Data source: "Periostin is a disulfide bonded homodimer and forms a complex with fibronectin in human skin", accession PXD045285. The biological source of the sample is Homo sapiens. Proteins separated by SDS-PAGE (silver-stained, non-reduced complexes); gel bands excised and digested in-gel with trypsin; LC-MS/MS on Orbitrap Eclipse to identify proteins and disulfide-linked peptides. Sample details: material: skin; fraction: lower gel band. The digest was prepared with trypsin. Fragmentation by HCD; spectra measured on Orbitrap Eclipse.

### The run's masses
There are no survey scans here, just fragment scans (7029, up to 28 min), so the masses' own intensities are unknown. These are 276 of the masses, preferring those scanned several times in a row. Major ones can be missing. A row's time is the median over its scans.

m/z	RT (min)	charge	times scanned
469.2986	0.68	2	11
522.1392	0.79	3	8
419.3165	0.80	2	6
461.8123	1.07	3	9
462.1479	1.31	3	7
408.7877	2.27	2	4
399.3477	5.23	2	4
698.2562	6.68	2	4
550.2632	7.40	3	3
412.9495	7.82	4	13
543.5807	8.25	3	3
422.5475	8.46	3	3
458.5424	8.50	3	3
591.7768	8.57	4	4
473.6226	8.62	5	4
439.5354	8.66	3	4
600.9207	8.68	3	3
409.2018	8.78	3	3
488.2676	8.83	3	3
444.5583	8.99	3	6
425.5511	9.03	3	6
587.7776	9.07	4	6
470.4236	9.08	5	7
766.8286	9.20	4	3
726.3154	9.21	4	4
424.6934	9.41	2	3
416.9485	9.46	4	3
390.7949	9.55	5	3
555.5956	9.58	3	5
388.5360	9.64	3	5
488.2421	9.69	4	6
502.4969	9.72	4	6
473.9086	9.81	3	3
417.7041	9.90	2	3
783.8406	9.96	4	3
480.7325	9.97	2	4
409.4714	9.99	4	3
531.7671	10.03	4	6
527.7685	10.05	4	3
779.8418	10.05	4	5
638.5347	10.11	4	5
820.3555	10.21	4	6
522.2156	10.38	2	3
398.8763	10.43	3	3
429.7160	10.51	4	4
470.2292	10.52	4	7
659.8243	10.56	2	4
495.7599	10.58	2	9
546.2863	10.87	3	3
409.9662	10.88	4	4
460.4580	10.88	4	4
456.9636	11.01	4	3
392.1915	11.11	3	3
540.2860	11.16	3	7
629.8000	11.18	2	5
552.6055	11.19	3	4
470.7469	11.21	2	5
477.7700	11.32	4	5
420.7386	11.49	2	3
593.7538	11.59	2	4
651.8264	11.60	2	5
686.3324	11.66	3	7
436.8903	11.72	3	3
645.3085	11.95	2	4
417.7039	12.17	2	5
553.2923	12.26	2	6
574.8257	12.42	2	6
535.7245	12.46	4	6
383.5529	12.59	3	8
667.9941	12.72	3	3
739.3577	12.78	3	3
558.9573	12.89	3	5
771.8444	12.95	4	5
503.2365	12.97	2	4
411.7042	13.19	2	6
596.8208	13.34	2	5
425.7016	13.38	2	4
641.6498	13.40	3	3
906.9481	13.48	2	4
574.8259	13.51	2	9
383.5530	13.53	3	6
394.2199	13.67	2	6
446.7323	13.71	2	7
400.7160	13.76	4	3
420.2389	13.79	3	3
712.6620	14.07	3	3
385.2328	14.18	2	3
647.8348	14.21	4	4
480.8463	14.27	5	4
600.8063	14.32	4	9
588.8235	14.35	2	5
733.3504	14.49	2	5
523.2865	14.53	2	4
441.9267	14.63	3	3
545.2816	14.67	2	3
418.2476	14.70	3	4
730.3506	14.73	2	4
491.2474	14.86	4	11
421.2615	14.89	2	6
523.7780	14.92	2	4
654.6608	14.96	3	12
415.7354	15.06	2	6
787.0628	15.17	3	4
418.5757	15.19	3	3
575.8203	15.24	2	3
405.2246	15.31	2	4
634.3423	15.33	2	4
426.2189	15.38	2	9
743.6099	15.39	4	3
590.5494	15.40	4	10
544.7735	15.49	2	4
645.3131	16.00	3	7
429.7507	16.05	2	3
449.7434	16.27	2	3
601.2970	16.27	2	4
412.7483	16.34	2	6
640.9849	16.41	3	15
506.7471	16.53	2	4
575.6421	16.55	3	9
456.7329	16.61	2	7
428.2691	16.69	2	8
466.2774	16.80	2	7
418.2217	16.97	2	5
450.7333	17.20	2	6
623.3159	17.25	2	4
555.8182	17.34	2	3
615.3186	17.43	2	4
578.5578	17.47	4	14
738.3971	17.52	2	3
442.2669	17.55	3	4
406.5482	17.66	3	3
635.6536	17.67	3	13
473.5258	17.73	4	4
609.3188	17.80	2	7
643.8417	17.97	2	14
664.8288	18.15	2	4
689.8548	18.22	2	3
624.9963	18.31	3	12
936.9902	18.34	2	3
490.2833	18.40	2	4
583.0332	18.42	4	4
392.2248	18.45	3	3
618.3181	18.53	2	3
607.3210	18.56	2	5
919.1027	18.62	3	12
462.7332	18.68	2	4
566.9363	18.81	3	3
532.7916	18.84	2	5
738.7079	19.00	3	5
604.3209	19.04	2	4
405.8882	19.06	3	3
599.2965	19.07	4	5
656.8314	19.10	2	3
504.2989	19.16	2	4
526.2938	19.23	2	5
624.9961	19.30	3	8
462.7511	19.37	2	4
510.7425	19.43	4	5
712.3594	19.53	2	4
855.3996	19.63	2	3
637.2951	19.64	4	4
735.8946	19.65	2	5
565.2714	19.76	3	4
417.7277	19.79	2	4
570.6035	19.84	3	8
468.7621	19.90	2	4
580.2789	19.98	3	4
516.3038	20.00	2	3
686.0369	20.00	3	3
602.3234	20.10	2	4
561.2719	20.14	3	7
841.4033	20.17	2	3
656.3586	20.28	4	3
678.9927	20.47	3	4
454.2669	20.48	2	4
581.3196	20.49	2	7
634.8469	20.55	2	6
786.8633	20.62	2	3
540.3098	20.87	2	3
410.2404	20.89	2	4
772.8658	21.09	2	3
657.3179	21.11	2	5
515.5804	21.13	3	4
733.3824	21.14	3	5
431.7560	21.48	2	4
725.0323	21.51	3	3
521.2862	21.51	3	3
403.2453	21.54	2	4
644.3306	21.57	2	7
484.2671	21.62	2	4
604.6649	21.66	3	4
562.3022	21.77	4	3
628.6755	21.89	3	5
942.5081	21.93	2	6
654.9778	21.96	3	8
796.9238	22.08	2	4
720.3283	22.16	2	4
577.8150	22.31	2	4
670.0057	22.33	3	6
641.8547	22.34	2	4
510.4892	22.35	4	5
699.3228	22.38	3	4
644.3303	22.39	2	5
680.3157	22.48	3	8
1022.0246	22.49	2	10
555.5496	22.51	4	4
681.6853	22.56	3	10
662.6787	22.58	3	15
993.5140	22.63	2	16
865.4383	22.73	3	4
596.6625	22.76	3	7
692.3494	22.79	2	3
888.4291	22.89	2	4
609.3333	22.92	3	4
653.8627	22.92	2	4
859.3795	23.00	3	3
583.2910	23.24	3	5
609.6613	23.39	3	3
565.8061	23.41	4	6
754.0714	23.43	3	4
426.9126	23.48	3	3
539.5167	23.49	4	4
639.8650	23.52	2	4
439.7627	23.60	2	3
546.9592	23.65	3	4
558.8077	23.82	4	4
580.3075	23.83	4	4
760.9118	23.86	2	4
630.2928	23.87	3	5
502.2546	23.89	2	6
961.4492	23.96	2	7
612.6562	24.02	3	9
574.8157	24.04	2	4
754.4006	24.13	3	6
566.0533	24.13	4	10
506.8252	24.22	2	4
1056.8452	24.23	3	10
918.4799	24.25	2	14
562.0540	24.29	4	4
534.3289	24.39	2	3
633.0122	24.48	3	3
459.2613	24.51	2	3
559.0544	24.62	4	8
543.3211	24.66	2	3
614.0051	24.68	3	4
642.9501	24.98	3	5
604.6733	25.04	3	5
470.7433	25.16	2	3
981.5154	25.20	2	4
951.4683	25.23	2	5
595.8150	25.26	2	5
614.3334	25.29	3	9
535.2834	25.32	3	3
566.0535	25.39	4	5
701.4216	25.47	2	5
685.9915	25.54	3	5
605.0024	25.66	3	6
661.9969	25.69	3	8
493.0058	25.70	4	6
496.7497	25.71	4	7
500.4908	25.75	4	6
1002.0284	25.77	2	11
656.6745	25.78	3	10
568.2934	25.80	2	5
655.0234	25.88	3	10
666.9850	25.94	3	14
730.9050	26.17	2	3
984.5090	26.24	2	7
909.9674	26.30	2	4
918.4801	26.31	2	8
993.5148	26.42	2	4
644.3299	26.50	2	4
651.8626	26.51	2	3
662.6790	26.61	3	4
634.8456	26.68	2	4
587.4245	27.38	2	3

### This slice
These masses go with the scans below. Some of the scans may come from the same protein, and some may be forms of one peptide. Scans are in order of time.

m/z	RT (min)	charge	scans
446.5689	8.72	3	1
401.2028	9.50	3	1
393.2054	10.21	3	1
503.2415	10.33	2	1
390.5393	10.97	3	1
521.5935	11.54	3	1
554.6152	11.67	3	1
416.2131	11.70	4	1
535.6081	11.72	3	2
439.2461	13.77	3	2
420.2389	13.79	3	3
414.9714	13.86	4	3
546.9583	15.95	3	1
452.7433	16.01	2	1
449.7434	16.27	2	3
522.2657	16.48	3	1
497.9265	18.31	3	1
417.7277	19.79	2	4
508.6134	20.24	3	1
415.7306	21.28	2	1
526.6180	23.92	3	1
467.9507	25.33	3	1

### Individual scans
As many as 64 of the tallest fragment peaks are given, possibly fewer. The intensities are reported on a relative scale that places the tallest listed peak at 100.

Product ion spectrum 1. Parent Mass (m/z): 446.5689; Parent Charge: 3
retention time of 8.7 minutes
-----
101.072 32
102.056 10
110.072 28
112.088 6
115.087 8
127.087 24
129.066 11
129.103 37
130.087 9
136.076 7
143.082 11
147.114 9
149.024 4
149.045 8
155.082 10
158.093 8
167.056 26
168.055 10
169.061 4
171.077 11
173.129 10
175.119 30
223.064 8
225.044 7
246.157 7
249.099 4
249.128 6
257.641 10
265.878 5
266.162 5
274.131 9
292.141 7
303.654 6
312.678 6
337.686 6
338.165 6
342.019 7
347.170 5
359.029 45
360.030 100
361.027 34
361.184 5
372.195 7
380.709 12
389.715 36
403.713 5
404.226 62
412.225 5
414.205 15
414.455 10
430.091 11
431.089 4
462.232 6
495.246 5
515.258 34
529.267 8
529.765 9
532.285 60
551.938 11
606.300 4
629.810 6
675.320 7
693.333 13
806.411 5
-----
Ion assignments:
- y4, 404.226
- y5, 532.285
- y5-NH3, 515.258
- imm Q, 101.072
- y1, 175.119
- imm H, 110.072
- a2, 127.087
- b7, 693.333
- y5-H2O^2+, 257.641
- b2, 155.082
- b3-H2O, 274.131
- y1-NH3, 158.093
- b3, 292.141
- y2, 246.157
- b7-H2O, 675.320
- b6^2+, 303.654
- b7-H2O^2+, 338.165
- imm R-NH3, 112.088
- b7^2+, 347.170
- b8^2+, 403.713
- b8, 806.411
- b6, 606.300
Peptide call: GPHKADSIQGTAR [99%]
Protein: Tenascin-X (TNXB, P22105) (or a close relative)

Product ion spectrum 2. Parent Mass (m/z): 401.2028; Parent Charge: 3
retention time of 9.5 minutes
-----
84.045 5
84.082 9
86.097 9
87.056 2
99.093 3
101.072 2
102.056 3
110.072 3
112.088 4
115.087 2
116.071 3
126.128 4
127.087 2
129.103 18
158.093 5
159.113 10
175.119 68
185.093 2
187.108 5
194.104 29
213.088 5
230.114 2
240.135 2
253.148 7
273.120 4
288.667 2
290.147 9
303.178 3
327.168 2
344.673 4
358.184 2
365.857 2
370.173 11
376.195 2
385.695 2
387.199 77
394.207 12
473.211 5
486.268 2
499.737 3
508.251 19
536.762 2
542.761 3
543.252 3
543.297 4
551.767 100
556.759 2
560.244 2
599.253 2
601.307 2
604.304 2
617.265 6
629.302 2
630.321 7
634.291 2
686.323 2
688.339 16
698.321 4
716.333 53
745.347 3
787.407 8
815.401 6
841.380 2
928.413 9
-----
Ion assignments:
- y10^2+, 551.767
- y3, 387.199
- y1, 175.119
- b7, 716.333
- y3^2+, 194.104
- y9^2+, 508.251
- a7, 688.339
- y3-NH3, 370.173
- a2, 159.113
- y2, 290.147
- a8, 787.407
- y6, 630.321
- b8, 815.401
- y1-NH3, 158.093
- int SNRD, 473.211
- int PD, 213.088
- b2, 187.108
- imm R-NH3, 112.088
- y2-NH3, 273.120
- b7-H2O, 698.321
- y7, 745.347
- y10-H2O^2+, 542.761
- y10-NH3^2+, 543.252
- y9-NH3^2+, 499.737
- y4, 486.268
- imm N, 87.056
- int SNR, 358.184
- int PD-CO, 185.093
Peptide call: VSNRDSGVPDR [99%]
Protein: Immunoglobulin kappa variable 2-30 (IGKV2-30, P06310)

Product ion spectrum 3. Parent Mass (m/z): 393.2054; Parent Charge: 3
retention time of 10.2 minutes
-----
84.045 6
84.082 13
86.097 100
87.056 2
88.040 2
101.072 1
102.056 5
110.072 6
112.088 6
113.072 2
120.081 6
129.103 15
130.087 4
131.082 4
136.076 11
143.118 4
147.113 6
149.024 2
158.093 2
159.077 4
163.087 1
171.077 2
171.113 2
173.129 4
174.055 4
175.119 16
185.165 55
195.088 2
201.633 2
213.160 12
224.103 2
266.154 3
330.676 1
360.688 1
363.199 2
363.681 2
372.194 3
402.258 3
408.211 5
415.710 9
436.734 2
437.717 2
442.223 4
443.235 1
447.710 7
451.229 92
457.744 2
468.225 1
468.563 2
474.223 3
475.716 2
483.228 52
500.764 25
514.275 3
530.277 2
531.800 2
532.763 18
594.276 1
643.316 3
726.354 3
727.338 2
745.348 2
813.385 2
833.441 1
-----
Ion assignments:
- imm L/I, 86.097
- y8-CH4SO^2+, 451.229
- a2, 185.165
- y8^2+, 483.228
- y9-CH4SO^2+, 500.764
- y9^2+, 532.763
- y1, 175.119
- b2, 213.160
- y7-CH4SO^2+, 415.710
- y7^2+, 447.710
- imm E-H2O, 84.045
- imm R-NH3, 112.088
- imm E, 102.056
- int AS, 159.077
- int VA-CO, 143.118
- int AS-CO, 131.082
- y5-NH3, 643.316
- y3, 402.258
- y4^2+, 266.154
- y4-NH3, 514.275
- y8-H2O^2+, 474.223
- int VA, 171.113
- y3^2+, 201.633
- y1-NH3, 158.093
- y5^2+, 330.676
Peptide call: LVASM(+15.99)EEARR [99%]
Protein: Plectin (PLEC, Q15149)

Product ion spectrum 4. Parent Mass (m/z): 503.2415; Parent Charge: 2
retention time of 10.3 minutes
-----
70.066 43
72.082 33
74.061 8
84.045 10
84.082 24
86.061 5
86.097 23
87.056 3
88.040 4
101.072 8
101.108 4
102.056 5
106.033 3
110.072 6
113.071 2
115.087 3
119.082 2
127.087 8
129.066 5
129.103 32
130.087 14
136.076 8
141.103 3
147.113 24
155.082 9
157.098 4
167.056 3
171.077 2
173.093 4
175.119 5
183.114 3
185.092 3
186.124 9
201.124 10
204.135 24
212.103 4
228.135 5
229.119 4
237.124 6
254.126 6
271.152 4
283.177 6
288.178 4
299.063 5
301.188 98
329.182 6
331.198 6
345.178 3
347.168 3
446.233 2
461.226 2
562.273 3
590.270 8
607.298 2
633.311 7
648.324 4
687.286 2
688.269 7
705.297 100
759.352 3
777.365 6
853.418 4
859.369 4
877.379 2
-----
Ion assignments:
- b5, 705.297
- y3, 301.188
- imm P, 70.066
- y1-H2O, 129.103
- y1, 147.113
- imm K-NH3, 84.082
- y2, 204.135
- y1-NH3, 130.087
- imm E-H2O, 84.045
- int PG, 155.082
- y2-H2O, 186.124
- int PG-CO, 127.087
- b4, 590.270
- b5-NH3, 688.269
- b2-NH3, 254.126
- y3-H2O, 283.177
- imm E, 102.056
- b7, 859.369
- b2, 271.152
- imm D, 88.040
- imm K, 101.108
- a1, 87.056
- a4, 562.273
- b5-H2O, 687.286
- b3, 461.226
Peptide call: NRW(+3.99)EDPGK [90%]
Protein: Complement C3 (C3, P01024)

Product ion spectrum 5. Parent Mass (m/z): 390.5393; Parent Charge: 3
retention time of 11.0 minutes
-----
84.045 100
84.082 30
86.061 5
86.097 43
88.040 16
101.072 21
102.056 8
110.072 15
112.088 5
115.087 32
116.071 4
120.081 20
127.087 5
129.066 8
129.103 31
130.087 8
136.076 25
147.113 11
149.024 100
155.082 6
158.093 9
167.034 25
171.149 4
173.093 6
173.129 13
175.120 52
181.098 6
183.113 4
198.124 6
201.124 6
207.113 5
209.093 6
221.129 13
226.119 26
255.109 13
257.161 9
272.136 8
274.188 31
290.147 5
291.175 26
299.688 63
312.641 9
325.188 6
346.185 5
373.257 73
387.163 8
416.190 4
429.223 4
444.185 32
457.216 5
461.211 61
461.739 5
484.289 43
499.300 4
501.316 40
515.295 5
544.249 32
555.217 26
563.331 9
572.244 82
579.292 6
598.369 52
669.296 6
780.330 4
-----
Ion assignments:
- imm Q-NH3, 84.045
- b5, 572.244
- y3, 373.257
- y5^2+, 299.688
- y5, 598.369
- y1, 175.120
- y4-NH3, 484.289
- y4, 501.316
- b4, 444.185
- a5, 544.249
- y2, 274.188
- y5-NH3^2+, 291.175
- b5-NH3, 555.217
- int QP, 226.119
- imm Q, 101.072
- a1, 88.040
- b2-NH3, 255.109
- y1-NH3, 158.093
- y2-NH3, 257.161
- b2, 272.136
- b3, 387.163
- b6, 669.296
- int PQV, 325.188
- int QP-CO, 198.124
- int RDGQ, 457.216
- imm R-NH3, 112.088
- a4, 416.190
- b7-NH3, 780.330
Peptide call: DRDGQPQVVR [99%]
Protein: Tenascin-X (TNXB, P22105)

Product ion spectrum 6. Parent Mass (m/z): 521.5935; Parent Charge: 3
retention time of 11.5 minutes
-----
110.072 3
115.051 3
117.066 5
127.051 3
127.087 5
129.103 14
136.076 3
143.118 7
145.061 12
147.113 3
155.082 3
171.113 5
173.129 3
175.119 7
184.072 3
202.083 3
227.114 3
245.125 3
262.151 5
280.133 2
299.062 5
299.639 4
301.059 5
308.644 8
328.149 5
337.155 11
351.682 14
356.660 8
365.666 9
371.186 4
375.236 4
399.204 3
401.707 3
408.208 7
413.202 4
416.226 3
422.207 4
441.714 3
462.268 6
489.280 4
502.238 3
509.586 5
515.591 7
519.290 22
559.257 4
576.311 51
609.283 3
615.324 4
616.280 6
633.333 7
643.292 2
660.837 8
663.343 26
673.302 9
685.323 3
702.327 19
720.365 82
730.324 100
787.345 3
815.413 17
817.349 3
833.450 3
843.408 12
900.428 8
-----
Ion assignments: no assignments
Peptide call: unknown

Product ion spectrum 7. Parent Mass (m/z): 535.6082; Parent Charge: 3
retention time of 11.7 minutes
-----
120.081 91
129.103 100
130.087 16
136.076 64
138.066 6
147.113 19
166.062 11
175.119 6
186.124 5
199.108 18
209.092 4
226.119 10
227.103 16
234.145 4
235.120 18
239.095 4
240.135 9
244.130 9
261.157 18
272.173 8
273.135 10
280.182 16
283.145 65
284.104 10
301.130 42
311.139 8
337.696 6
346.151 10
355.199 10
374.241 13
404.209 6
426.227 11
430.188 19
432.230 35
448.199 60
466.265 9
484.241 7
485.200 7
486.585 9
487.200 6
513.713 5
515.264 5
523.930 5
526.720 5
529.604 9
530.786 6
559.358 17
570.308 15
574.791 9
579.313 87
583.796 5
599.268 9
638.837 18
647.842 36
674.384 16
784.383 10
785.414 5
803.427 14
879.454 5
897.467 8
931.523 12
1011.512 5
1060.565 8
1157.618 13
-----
Ion assignments:
- y1-H2O, 129.103
- imm F, 120.081
- y10^2+, 579.313
- a2, 283.145
- imm Y, 136.076
- b3, 448.199
- int YH, 301.130
- y11^2+, 647.842
- y11^3+, 432.230
- y1, 147.113
- b3-H2O, 430.188
- y2, 261.157
- int HP, 235.120
- int PE-CO, 199.108
- y11-H2O^2+, 638.837
- y5, 559.358
- y6, 674.384
- y5^2+, 280.182
- y1-NH3, 130.087
- int PE, 227.103
- y10-H2O^2+, 570.308
- y7, 803.427
- y3, 374.241
- y10, 1157.618
- y8, 931.523
- int YH-CO, 273.135
- int PEK, 355.199
- b6-H2O, 784.383
- y2-NH3, 244.130
- precursor-H2O^3+, 529.604
- int PEKED, 599.268
- y12^3+, 486.585
- y8^2+, 466.265
- b2, 311.139
- y9, 1060.565
- int PEKE, 484.241
- y6^2+, 337.696
- y9^2+, 530.786
- y7-H2O, 785.414
- int GK, 186.124
- int PE-H2O, 209.092
Peptide call: FYHPEKEDGKLNK [99%]
Protein: Complement C3 (C3, P01024)

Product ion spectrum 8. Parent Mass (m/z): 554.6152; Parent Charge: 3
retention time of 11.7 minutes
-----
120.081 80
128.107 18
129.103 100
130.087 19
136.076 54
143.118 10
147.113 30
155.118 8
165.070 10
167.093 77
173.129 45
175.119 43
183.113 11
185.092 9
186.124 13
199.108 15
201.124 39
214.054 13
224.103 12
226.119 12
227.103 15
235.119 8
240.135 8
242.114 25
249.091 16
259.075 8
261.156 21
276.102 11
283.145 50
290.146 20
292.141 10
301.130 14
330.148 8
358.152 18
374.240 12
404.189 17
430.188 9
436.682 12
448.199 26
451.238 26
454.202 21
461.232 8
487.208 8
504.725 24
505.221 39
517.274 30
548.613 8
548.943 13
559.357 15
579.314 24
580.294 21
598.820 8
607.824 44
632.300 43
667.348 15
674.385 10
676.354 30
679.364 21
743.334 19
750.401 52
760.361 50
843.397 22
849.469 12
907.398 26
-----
Ion assignments:
- y1-H2O, 129.103
- imm F, 120.081
- imm Y, 136.076
- a2, 283.145
- y10^2+, 607.824
- y1, 147.113
- y11^2+, 676.354
- b3, 448.199
- y11^3+, 451.238
- y2, 261.156
- y1-NH3, 130.087
- y5, 559.357
- y11-H2O^2+, 667.348
- precursor-NH3^3+, 548.943
- y3, 374.240
- y6, 674.385
- b3-H2O, 430.188
- precursor-H2O^3+, 548.613
- y10-H2O^2+, 598.820
Peptide call: FYHPEK(+57.02)EDGKLNK [40%]; FYH(+57.02)PEKEDGKLNK [15%]; FYHPE(+57.02)KEDGKLNK [5%]; FYHPEKE(+57.02)DGKLNK [5%]; something unlisted [35%]
Same sequence; the site is what is uncertain.
Protein: Complement C3 (C3, P01024), if the peptide is right

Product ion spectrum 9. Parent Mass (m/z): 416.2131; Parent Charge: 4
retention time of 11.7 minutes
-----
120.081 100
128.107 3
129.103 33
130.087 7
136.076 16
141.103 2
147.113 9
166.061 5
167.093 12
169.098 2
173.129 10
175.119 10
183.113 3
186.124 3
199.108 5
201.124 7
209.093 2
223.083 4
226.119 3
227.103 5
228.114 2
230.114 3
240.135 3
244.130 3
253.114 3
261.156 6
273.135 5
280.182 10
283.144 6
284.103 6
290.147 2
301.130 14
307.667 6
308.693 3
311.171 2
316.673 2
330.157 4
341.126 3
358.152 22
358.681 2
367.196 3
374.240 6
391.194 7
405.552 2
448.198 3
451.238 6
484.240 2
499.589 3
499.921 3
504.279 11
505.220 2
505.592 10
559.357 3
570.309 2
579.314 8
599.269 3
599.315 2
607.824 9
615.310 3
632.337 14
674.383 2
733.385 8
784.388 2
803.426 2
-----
Ion assignments:
- imm F, 120.081
- y1-H2O, 129.103
- int YH(+57.02), 358.152
- imm Y, 136.076
- y5^2+, 280.182
- y12^3+, 505.592
- y1, 147.113
- y10^2+, 579.314
- y1-NH3, 130.087
- a2, 283.144
- y2, 261.156
- y3, 374.240
- y11^3+, 451.238
- int PE, 227.103
- int PE-CO, 199.108
- b7^3+, 330.157
- int GK, 186.124
- b3^2+, 253.114
- y5, 559.357
- y2-NH3, 244.130
- int PEKED, 599.269
- y10-H2O^2+, 570.309
- b3, 505.220
- y7, 803.426
- int PEKE, 484.240
- y6, 674.383
- int PE-H2O, 209.093
Peptide call: FYH(+57.02)PEKEDGKLNK [35%]; (+57.02)-FYHPEKEDGKLNK [20%]; FYHPEK(+57.02)EDGKLNK [15%]; something unlisted [30%]
Same sequence; the site is what is uncertain.
Protein: Complement C3 (C3, P01024), if the peptide is right

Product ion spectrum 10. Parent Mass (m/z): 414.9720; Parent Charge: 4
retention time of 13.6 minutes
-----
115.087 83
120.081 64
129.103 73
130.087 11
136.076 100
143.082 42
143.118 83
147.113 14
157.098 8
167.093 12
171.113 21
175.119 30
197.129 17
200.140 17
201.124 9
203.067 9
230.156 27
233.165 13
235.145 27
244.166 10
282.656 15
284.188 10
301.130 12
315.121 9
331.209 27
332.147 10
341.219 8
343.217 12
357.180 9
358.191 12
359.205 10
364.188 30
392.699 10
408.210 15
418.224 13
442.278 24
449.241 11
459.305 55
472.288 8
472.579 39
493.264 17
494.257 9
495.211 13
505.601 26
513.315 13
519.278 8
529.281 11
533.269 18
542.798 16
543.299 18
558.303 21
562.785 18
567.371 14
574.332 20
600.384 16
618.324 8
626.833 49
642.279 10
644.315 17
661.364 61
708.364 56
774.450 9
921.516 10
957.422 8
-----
Ion assignments:
- imm Y, 136.076
- a2, 115.087
- int AV-CO, 143.118
- y1-H2O, 129.103
- imm F, 120.081
- y6, 661.364
- y11^2+, 708.364
- y4, 459.305
- y10^2+, 626.833
- b2, 143.082
- y11^3+, 472.579
- y4^2+, 230.156
- y12^3+, 505.601
- y4-NH3, 442.278
- int AV, 171.113
- y9^2+, 558.303
- y5, 574.332
- b9-H2O^2+, 533.269
- y1, 147.113
- int YHH(+57.02), 495.211
- y10^3+, 418.224
- int YH, 301.130
- y13^3+, 529.281
- y1-NH3, 130.087
- int YHH(+57.02)F, 642.279
- int HH(+57.02), 332.147
- y8, 921.516
- y7, 774.450
- int SD, 203.067
- int IS, 201.124
- int GV, 157.098
- y10-NH3^2+, 618.324
Peptide call: AAVYHH(+57.02)FISDGVRK [80%]; AAVYH(+57.02)HFISDGVRK [5%]
Same sequence; the site is what is uncertain.
Protein: Complement C3 (C3, P01024)

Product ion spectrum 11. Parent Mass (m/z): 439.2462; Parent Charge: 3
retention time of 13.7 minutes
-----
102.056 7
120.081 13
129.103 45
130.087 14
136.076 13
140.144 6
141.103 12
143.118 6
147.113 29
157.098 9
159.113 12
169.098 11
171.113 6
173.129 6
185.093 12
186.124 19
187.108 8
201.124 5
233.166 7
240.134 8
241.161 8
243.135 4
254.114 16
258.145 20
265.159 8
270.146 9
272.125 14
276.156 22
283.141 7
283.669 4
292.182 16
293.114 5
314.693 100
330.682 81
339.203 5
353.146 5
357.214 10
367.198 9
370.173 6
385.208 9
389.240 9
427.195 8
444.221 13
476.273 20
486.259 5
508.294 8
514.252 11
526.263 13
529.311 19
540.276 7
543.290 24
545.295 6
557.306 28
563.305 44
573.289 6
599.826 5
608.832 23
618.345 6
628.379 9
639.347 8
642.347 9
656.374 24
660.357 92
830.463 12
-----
Ion assignments:
- y6, 660.357
- y6^2+, 330.682
- y1-H2O, 129.103
- y5, 563.305
- y1, 147.113
- b5, 543.290
- b6, 656.374
- y11^2+, 608.832
- y2, 276.156
- y2-H2O, 258.145
- y4, 476.273
- int PSS-H2O, 254.114
- y1-NH3, 130.087
- int PSS, 272.125
- int SNK(+57.02)G, 444.221
- b5-NH3, 526.263
- a2, 159.113
- y8, 830.463
- int PS, 185.093
- int PSSIE, 514.252
- b2-H2O, 169.098
- a6, 628.379
- int PS-CO, 157.098
- y3, 389.240
- int LPSS, 385.208
- y6-H2O, 642.347
- b2, 187.108
- y9^2+, 508.294
- b6-NH3, 639.347
- imm E, 102.056
- b3-H2O, 283.141
- int GL-CO, 143.118
- y5-H2O, 545.295
- int SI-CO, 173.129
- int GL, 171.113
- y11-H2O^2+, 599.826
- int SI, 201.124
- int IE, 243.135
Peptide call: VSNK(+57.02)GLPSSIEK [75%]; something unlisted [25%]
Protein: Immunoglobulin heavy constant gamma 4 (IGHG4, P01861), if the peptide is right

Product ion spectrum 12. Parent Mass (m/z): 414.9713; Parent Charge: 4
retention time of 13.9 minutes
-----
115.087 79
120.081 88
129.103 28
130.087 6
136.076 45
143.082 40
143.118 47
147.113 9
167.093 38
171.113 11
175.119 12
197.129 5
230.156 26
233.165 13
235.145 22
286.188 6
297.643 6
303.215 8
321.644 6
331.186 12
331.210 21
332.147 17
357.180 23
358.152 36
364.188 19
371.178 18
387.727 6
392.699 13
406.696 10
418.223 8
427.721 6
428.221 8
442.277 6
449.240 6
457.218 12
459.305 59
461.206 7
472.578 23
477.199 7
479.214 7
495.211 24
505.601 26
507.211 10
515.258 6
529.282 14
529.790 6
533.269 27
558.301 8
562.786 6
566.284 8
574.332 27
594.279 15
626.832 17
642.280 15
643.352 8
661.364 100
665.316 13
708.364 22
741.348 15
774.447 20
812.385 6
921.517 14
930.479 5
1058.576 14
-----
Ion assignments:
- y6, 661.364
- imm F, 120.081
- a2, 115.087
- y4, 459.305
- int AV-CO, 143.118
- imm Y, 136.076
- b2, 143.082
- int YH(+57.02), 358.152
- y1-H2O, 129.103
- b9-H2O^2+, 533.269
- y5, 574.332
- y12^3+, 505.601
- y4^2+, 230.156
- int YH(+57.02)H, 495.211
- y11^3+, 472.578
- y11^2+, 708.364
- y7, 774.447
- y10^2+, 626.832
- int H(+57.02)H, 332.147
- int YH(+57.02)HF, 642.280
- int VYH(+57.02)H, 594.279
- y8, 921.517
- y13^3+, 529.282
- y9, 1058.576
- int VYH(+57.02), 457.218
- y6^2+, 331.186
- int AV, 171.113
- y1, 147.113
- y6-H2O, 643.352
- y2, 303.215
- y10^3+, 418.223
- int H(+57.02)HF, 479.214
- y1-NH3, 130.087
- y2-NH3, 286.188
- y9^2+, 529.790
- y4-NH3, 442.277
- y7^2+, 387.727
Peptide call: AAVYH(+57.02)HFISDGVRK [65%]; AAVYHH(+57.02)FISDGVRK [10%]; something unlisted [25%]
Same sequence; the site is what is uncertain.
Protein: Complement C3 (C3, P01024), if the peptide is right

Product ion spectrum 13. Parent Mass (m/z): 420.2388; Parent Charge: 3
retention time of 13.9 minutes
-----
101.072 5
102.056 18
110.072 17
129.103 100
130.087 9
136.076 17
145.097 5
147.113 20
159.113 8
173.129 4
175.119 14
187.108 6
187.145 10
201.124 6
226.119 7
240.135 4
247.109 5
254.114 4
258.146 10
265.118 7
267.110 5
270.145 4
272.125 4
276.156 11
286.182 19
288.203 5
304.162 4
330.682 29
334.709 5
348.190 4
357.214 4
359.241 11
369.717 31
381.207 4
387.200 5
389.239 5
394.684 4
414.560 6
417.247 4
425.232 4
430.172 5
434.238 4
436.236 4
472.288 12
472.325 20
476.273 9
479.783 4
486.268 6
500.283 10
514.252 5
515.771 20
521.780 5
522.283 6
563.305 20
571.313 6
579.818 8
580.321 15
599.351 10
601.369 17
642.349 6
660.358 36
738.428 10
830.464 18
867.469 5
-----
Ion assignments:
- y1-H2O, 129.103
- y6, 660.358
- y6^2+, 330.682
- y1, 147.113
- y5, 563.305
- y8, 830.464
- imm E, 102.056
- y11^2+, 580.321
- y2, 276.156
- y2-H2O, 258.146
- b6, 599.351
- y1-NH3, 130.087
- y4, 476.273
- a2, 159.113
- b2, 187.108
- b5, 486.268
- y11-H2O^2+, 571.313
- precursor-NH3^3+, 414.560
- y6-H2O, 642.349
- int SNKG, 387.200
- y3, 389.239
- int PSSIE, 514.252
- int PSS, 272.125
- y9^2+, 479.783
- int PSS-H2O, 254.114
Peptide call: VSNKGLPSSIEK [99%]
Protein: Immunoglobulin heavy constant gamma 4 (IGHG4, P01861)
Likely also present: TKYEHELALR/3 at m/z 420.56, with y1 175.119, y2 288.203, y3 359.241, y4 472.325, y5 601.369, y6 738.428, y7 867.469

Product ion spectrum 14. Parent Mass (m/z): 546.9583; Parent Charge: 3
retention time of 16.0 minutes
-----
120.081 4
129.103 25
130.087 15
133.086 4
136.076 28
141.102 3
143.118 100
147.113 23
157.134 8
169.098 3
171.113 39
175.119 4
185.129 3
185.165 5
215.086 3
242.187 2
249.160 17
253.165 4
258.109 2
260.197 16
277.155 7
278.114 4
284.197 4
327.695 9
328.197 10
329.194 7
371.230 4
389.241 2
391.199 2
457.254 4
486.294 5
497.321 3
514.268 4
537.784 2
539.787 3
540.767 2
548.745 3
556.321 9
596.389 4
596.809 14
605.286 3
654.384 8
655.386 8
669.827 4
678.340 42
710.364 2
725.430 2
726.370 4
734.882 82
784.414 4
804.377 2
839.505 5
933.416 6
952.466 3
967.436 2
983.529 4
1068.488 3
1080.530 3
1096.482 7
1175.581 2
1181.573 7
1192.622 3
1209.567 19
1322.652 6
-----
Ion assignments:
- a2, 143.118
- y11^2+, 734.882
- y10^2+, 678.340
- b2, 171.113
- imm Y, 136.076
- y1-H2O, 129.103
- y1, 147.113
- int LY-CO, 249.160
- y2, 260.197
- y1-NH3, 130.087
- y9^2+, 596.809
- int LY, 277.155
- int YN, 278.114
- y3-H2O, 371.230
- y11-NH3^2+, 726.370
- b3, 284.197
- y10-NH3^2+, 669.827
- y12^2+, 784.414
- y8^2+, 539.787
- y9-NH3, 1175.581
- int LYN, 391.199
- y2-H2O, 242.187
- y3, 389.241
- int QE, 258.109
Peptide call: AVLYNYRQNQELK [99%]
Protein: Complement C3 (C3, P01024)

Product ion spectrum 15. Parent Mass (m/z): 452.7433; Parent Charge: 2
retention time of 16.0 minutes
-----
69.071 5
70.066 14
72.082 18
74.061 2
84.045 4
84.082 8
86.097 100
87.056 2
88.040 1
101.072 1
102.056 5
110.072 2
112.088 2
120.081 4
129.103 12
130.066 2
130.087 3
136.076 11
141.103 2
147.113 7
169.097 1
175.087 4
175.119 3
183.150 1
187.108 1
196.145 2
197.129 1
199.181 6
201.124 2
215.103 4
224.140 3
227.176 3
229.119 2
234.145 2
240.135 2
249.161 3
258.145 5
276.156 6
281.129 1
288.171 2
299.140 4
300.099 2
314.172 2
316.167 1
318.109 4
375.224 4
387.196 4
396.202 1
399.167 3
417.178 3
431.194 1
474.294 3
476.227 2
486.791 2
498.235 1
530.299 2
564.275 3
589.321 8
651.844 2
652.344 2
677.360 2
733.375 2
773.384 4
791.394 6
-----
Ion assignments:
- imm L/I, 86.097
- imm V, 72.082
- y1-H2O, 129.103
- imm K-NH3, 84.082
- y5, 589.321
- y1, 147.113
- y6, 791.394
- y2, 276.156
- y2-H2O, 258.145
- imm E, 102.056
- y6-H2O^2+, 387.196
- y3, 375.224
- int W(+15.99)D, 318.109
- y6-H2O, 773.384
- imm E-H2O, 84.045
- int DV, 215.103
- y1-NH3, 130.087
- int W(+15.99)DV, 417.178
- y4, 474.294
- int VE-CO, 201.124
- int VE, 229.119
- int DVV, 314.172
- a2, 288.171
- y6^2+, 396.202
- int DV-CO, 187.108
- imm D, 88.040
- b2, 316.167
- b3, 431.194
Peptide call: IW(+15.99)DVVEK [90%]
Protein: Complement C3 (C3, P01024)

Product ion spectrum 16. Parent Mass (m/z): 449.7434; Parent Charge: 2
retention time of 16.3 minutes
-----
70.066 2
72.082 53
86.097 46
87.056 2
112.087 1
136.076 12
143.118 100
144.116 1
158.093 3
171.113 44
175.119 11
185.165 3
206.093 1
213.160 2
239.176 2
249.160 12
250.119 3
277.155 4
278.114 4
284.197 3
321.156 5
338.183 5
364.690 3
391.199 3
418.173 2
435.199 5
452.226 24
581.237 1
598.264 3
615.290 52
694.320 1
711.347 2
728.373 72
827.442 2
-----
Compared with scan 14, the neutral mass is about 740.38 Da lighter. Recurring here: scan 14's b2 and b3. Shifted by that mass, divided by the ion's charge: that scan's y11^2+ to 364.690 (y5^2+ here).
Ion assignments:
- a2, 143.118
- y5, 728.373
- imm V, 72.082
- y4, 615.290
- imm L/I, 86.097
- b2, 171.113
- y3, 452.226
- imm Y, 136.076
- int LY-CO, 249.160
- y1, 175.119
- y2-NH3, 321.156
- y2, 338.183
- y3-NH3, 435.199
- int YN, 278.114
- int LY, 277.155
- int VL-CO, 185.165
- b3, 284.197
- int YN-CO, 250.119
- y4-NH3, 598.264
- y1-NH3, 158.093
- int LYN, 391.199
- y5^2+, 364.690
- y5-NH3, 711.347
- int VL, 213.160
- y6, 827.442
- imm N, 87.056
- imm R-NH3, 112.087
Peptide call: AVLYNYR [99%]
Protein: Complement C3 (C3, P01024)

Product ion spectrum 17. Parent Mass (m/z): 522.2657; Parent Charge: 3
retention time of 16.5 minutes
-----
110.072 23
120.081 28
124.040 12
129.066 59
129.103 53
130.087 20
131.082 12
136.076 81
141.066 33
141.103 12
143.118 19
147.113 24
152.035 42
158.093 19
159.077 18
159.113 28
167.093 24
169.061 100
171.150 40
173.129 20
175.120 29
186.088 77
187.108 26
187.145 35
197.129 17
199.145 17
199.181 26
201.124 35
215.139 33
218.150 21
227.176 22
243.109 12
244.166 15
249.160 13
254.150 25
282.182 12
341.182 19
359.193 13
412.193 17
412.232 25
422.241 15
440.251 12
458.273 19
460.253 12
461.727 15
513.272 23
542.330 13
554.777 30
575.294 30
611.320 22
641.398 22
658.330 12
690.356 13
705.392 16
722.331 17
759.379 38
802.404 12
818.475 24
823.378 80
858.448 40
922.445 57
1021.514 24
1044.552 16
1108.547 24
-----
Ion assignments:
- b2-NH3, 169.061
- imm Y, 136.076
- y6, 823.378
- b2, 186.088
- y7, 922.445
- y1-H2O, 129.103
- y7-CH4SO, 858.448
- int VV-CO, 171.150
- y6-CH4SO, 759.379
- int TL-CO, 187.145
- y2-NH3, 201.124
- int GT-H2O, 141.066
- int TL, 215.139
- y9^2+, 554.777
- y4, 575.294
- int SV-CO, 159.113
- int SV, 187.108
- y3, 412.232
- y8, 1021.514
- y1, 147.113
- y9, 1108.547
- imm H, 110.072
- y10^2+, 611.320
- y2, 218.150
- y1-NH3, 130.087
- a2, 158.093
- int GT, 159.077
- y6^2+, 412.193
- int TL-H2O, 197.129
- y5, 722.331
- int VV, 199.145
- y9-CH4SO, 1044.552
- y7^2+, 461.727
- y12^2+, 690.356
- int GTLS, 359.193
- y5-CH4SO, 658.330
- b3, 243.109
- int GT-CO, 131.082
Peptide call: GQGTLSVVTM(+15.99)YH(+57.02)AK [90%]
Protein: Complement C3 (C3, P01024)

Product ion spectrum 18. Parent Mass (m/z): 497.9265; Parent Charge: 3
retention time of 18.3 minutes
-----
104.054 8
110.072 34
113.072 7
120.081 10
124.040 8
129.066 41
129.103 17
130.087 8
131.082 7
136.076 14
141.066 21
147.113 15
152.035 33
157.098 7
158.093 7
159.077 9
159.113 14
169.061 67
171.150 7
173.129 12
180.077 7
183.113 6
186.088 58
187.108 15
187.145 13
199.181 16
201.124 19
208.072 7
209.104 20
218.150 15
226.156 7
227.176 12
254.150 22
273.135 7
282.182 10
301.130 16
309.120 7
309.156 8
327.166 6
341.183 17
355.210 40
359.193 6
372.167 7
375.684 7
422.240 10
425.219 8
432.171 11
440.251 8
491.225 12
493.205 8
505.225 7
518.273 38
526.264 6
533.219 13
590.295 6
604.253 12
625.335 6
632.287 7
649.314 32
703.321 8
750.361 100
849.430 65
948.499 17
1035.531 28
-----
Compared with scan 17, this peptide measures about 73.02 Da lighter. Recurring here: that scan's b2, y1 and y2. Moved by the same mass, divided by the ion's charge: that scan's y5 to 649.314, y6 to 750.361, y6^2+ to 375.684, y7 to 849.430, y7^2+ to 425.219.
Ion assignments:
- y6, 750.361
- b2-NH3, 169.061
- y7, 849.430
- b2, 186.088
- y3, 355.210
- y4, 518.273
- imm H, 110.072
- y5, 649.314
- y9, 1035.531
- int GT-H2O, 141.066
- int HA, 209.104
- y2-NH3, 201.124
- y8, 948.499
- y1-H2O, 129.103
- int YH, 301.130
- y1, 147.113
- y2, 218.150
- int SV, 187.108
- imm Y, 136.076
- int SV-CO, 159.113
- int TMYH, 533.219
- int MYH, 432.171
- int GT, 159.077
- y1-NH3, 130.087
- imm M, 104.054
- y7^2+, 425.219
- int YH-CO, 273.135
- int YHA, 372.167
- y6^2+, 375.684
- int GT-CO, 131.082
- y5-NH3, 632.287
- a2, 158.093
- b6-H2O, 526.264
- int GTLS, 359.193
- y11^2+, 625.335
Peptide call: GQGTLSVVTMYHAK [99%]
Protein: Complement C3 (C3, P01024)

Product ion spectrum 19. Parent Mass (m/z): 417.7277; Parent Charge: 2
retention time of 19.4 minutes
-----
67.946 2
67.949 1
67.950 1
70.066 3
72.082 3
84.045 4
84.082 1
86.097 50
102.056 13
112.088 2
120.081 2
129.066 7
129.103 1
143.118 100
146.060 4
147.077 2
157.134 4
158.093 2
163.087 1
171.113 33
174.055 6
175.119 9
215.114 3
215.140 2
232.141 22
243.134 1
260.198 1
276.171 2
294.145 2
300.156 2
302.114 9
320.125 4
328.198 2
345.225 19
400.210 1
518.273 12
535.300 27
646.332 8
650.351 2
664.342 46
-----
Ion assignments:
- a2, 143.118
- imm L/I, 86.097
- y5, 664.342
- b2, 171.113
- y4, 535.300
- y2, 232.141
- y3, 345.225
- imm E, 102.056
- y4-NH3, 518.273
- int EW(+3.99)-H2O, 302.114
- y1, 175.119
- y5-H2O, 646.332
- imm E-H2O, 84.045
- int EW(+3.99), 320.125
- y2-NH3, 215.114
- y3-NH3, 328.198
- y1-NH3, 158.093
- int LE-CO, 215.140
- b3, 300.156
- imm R-NH3, 112.088
- int LE, 243.134
Peptide call: GLEW(+3.99)LGR [45%]; GLEW(+3.99)IGR [45%]
The I/L forms fit the peaks equally well.
Protein: Immunoglobulin heavy variable 6-1 (IGHV6-1, A0A0B4J1U7) (or a close relative)

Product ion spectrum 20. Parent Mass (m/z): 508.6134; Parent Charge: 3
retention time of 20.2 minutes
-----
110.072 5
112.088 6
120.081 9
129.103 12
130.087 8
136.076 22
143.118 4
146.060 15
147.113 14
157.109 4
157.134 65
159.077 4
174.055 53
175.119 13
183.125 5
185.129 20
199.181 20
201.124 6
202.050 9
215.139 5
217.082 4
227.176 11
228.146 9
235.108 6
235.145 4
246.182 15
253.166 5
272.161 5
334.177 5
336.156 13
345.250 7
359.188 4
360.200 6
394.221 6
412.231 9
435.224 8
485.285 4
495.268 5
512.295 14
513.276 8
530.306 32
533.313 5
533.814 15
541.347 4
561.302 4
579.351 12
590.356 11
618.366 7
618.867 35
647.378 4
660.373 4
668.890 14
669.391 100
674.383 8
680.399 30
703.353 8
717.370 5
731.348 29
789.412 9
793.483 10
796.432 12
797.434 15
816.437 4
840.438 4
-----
Ion assignments:
- y6, 680.399
- b6, 731.348
- imm Y, 136.076
- y2, 246.182
- y1, 147.113
- int TAY, 336.156
- y5, 579.351
- y1-H2O, 129.103
- y7, 793.483
- b2, 228.146
- b4, 412.231
- y1-NH3, 130.087
- a6, 703.353
- b5, 513.276
- int TAYV, 435.224
- y3, 345.250
- imm R-NH3, 112.088
- b4-H2O, 394.221
- int AYV, 334.177
- b5-H2O, 495.268
- a5, 485.285
Peptide call: RAPSTW(+31.99)LTAYVVK [90%]
Protein: Complement C3 (C3, P01024)

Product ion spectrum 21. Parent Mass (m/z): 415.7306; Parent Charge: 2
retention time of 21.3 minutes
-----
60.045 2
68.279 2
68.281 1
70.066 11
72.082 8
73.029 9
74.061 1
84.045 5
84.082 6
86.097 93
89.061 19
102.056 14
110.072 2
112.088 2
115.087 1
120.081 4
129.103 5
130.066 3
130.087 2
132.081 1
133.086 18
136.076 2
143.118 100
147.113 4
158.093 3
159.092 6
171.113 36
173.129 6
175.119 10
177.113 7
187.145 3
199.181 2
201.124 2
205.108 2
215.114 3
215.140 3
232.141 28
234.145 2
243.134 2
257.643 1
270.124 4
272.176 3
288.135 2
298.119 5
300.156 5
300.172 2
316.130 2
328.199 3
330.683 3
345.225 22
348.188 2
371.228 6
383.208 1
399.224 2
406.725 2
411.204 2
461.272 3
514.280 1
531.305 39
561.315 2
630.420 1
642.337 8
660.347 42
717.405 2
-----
Ion assignments:
- a2, 143.118
- imm L/I, 86.097
- y5, 660.347
- y4, 531.305
- b2, 171.113
- y2, 232.141
- y3, 345.225
- imm E, 102.056
- y1, 175.119
- y5-H2O, 642.337
- imm W, 159.092
- imm E-H2O, 84.045
- b3, 300.156
- int EW-H2O, 298.119
- y2-NH3, 215.114
- y1-NH3, 158.093
- int LE-CO, 215.140
- y3-NH3, 328.199
- int WL-CO, 272.176
- int EW, 316.130
- precursor-H2O^2+, 406.725
- int EW-CO, 288.135
- imm R-NH3, 112.088
- int LE, 243.134
- int WL, 300.172
- y4-NH3^2+, 257.643
- y4-NH3, 514.280
Peptide call: GLEWLGR [50%]; GLEWIGR [50%]
The I/L forms fit the peaks equally well.
Protein: Immunoglobulin heavy variable 6-1 (IGHV6-1, A0A0B4J1U7) (or a close relative)

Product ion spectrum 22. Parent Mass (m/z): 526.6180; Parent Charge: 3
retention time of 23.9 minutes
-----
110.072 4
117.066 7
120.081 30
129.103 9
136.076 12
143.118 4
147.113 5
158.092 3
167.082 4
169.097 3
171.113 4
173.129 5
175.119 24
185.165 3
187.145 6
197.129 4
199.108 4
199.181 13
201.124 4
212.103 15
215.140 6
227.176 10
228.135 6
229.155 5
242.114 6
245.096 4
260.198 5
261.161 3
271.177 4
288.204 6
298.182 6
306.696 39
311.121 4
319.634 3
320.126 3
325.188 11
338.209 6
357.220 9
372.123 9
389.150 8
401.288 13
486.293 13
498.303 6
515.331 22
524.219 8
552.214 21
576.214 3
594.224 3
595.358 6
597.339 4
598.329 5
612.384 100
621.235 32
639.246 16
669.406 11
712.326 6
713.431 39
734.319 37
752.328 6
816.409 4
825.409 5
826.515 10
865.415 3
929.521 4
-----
Ion assignments:
- y5, 612.384
- y5^2+, 306.696
- y6, 713.431
- b7-H2O, 734.319
- b6-H2O, 621.235
- y1, 175.119
- y4, 515.331
- b5, 552.214
- b6, 639.246
- int PN, 212.103
- int II-CO, 199.181
- y3, 401.288
- imm Y, 136.076
- int PNI, 325.188
- int II, 227.176
- y7, 826.515
- y6^2+, 357.220
- b4, 389.150
- a5, 524.219
- a2, 117.066
- b3, 242.114
- y2, 288.204
- y10^2+, 595.358
- y4-NH3, 498.303
- int IT-CO, 187.145
- int IT, 215.140
- int NI, 228.135
- y5-NH3^2+, 298.182
- b7, 752.328
- int SI-CO, 173.129
- int TP, 199.108
- int IT-H2O, 197.129
- y2-NH3, 271.177
- int PM(+15.99), 245.096
- int SI, 201.124
- int TP-CO, 171.113
- y1-NH3, 158.092
- b8, 865.415
Peptide call: GSPM(+15.99)YSIITPNILR [90%]; GSP(+15.99)MYSIITPNILR [5%]
Same sequence; the site is what is uncertain.
Protein: Complement C3 (C3, P01024)

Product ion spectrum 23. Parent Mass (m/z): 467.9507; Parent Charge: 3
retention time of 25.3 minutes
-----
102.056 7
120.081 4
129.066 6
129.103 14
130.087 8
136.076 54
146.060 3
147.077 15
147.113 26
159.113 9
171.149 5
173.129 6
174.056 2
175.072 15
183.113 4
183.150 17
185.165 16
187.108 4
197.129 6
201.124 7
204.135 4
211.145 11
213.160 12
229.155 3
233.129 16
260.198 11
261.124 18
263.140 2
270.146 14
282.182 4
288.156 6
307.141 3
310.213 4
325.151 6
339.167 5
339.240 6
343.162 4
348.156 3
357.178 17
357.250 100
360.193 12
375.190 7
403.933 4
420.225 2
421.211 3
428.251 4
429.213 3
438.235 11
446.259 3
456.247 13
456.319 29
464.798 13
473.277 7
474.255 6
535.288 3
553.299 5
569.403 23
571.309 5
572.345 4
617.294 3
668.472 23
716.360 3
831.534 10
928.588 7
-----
Ion assignments:
- y3, 357.250
- imm Y, 136.076
- y4, 456.319
- y1, 147.113
- y5, 569.403
- y6, 668.472
- int PY, 261.124
- b4-H2O, 357.178
- int PL-CO, 183.150
- int VI-CO, 185.165
- int PY-CO, 233.129
- a2, 147.077
- b2, 175.072
- b3-H2O, 270.146
- y1-H2O, 129.103
- b5-H2O, 456.247
- y8^2+, 464.798
- int VI, 213.160
- int VPY, 360.193
- y2, 260.198
- int PL, 211.145
- y7, 831.534
- int SV-CO, 159.113
- y1-NH3, 130.087
- y8, 928.588
- b4, 375.190
- int SL, 201.124
- int PYVI, 473.277
- int VP, 197.129
- b5, 474.255
- y3-H2O, 339.240
- b3, 288.156
- int SL-CO, 173.129
- b6, 571.309
- b6-H2O, 553.299
- int SV, 187.108
- int PYVIV, 572.345
- int IVP, 310.213
- int SL-H2O, 183.113
- b7-H2O, 716.360
- a5, 446.259
- int YV, 263.140
Peptide call: SSLSVPYVIVPLK [99%]
Protein: Complement C3 (C3, P01024)

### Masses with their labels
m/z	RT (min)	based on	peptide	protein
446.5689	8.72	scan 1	GPHKADSIQGTAR	TNXB (or a close relative)
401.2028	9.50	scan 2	VSNRDSGVPDR	IGKV2-30
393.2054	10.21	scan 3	LVASM(+15.99)EEARR	PLEC
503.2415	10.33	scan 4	NRW(+3.99)EDPGK	C3
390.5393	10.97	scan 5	DRDGQPQVVR	TNXB
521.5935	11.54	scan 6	unassigned	-
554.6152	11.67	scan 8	FYHPEK(+57.02)EDGKLNK (only a guess)	C3, if the peptide is right
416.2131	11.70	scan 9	FYH(+57.02)PEKEDGKLNK (only a guess)	C3, if the peptide is right
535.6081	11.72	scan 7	FYHPEKEDGKLNK	C3
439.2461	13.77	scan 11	VSNK(+57.02)GLPSSIEK (uncertain)	IGHG4, if the peptide is right
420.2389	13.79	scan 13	VSNKGLPSSIEK	IGHG4
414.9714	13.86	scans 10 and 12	AAVYHH(+57.02)FISDGVRK (site uncertain)	C3
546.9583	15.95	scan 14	AVLYNYRQNQELK	C3
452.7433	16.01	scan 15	IW(+15.99)DVVEK	C3
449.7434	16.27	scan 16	AVLYNYR	C3
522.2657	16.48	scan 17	GQGTLSVVTM(+15.99)YH(+57.02)AK	C3
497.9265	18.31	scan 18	GQGTLSVVTMYHAK	C3
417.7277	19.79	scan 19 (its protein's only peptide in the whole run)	GLEW(+3.99)LGR (I or L uncertain)	IGHV6-1 (or a close relative) (rests on one peptide)
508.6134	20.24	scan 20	RAPSTW(+31.99)LTAYVVK	C3
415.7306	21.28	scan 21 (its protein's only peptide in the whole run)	GLEWLGR (I or L uncertain)	IGHV6-1 (or a close relative) (rests on one peptide)
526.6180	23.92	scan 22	GSPM(+15.99)YSIITPNILR (site uncertain)	C3
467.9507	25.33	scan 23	SSLSVPYVIVPLK	C3

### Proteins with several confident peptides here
- Scans 1 and 5: 2 peptides of Tenascin-X (TNXB, P22105). These scans cover residues 3202-3211 and 3738-3750 of its 4244 residues. 1 of the peptides could also come from a close relative.
- Scans 4, 7, 10, 14, 15, 16, 17, 18, 20, 22 and 23: 10 peptides of Complement C3 (C3, P01024). These scans cover residues 22-35, 616-622, 849-861, 892-904, 914-927, 1072-1084, 1218-1225, 1338-1351 and 1492-1504 of its 1663 residues. Scans 8, 9 and 12 may belong here too.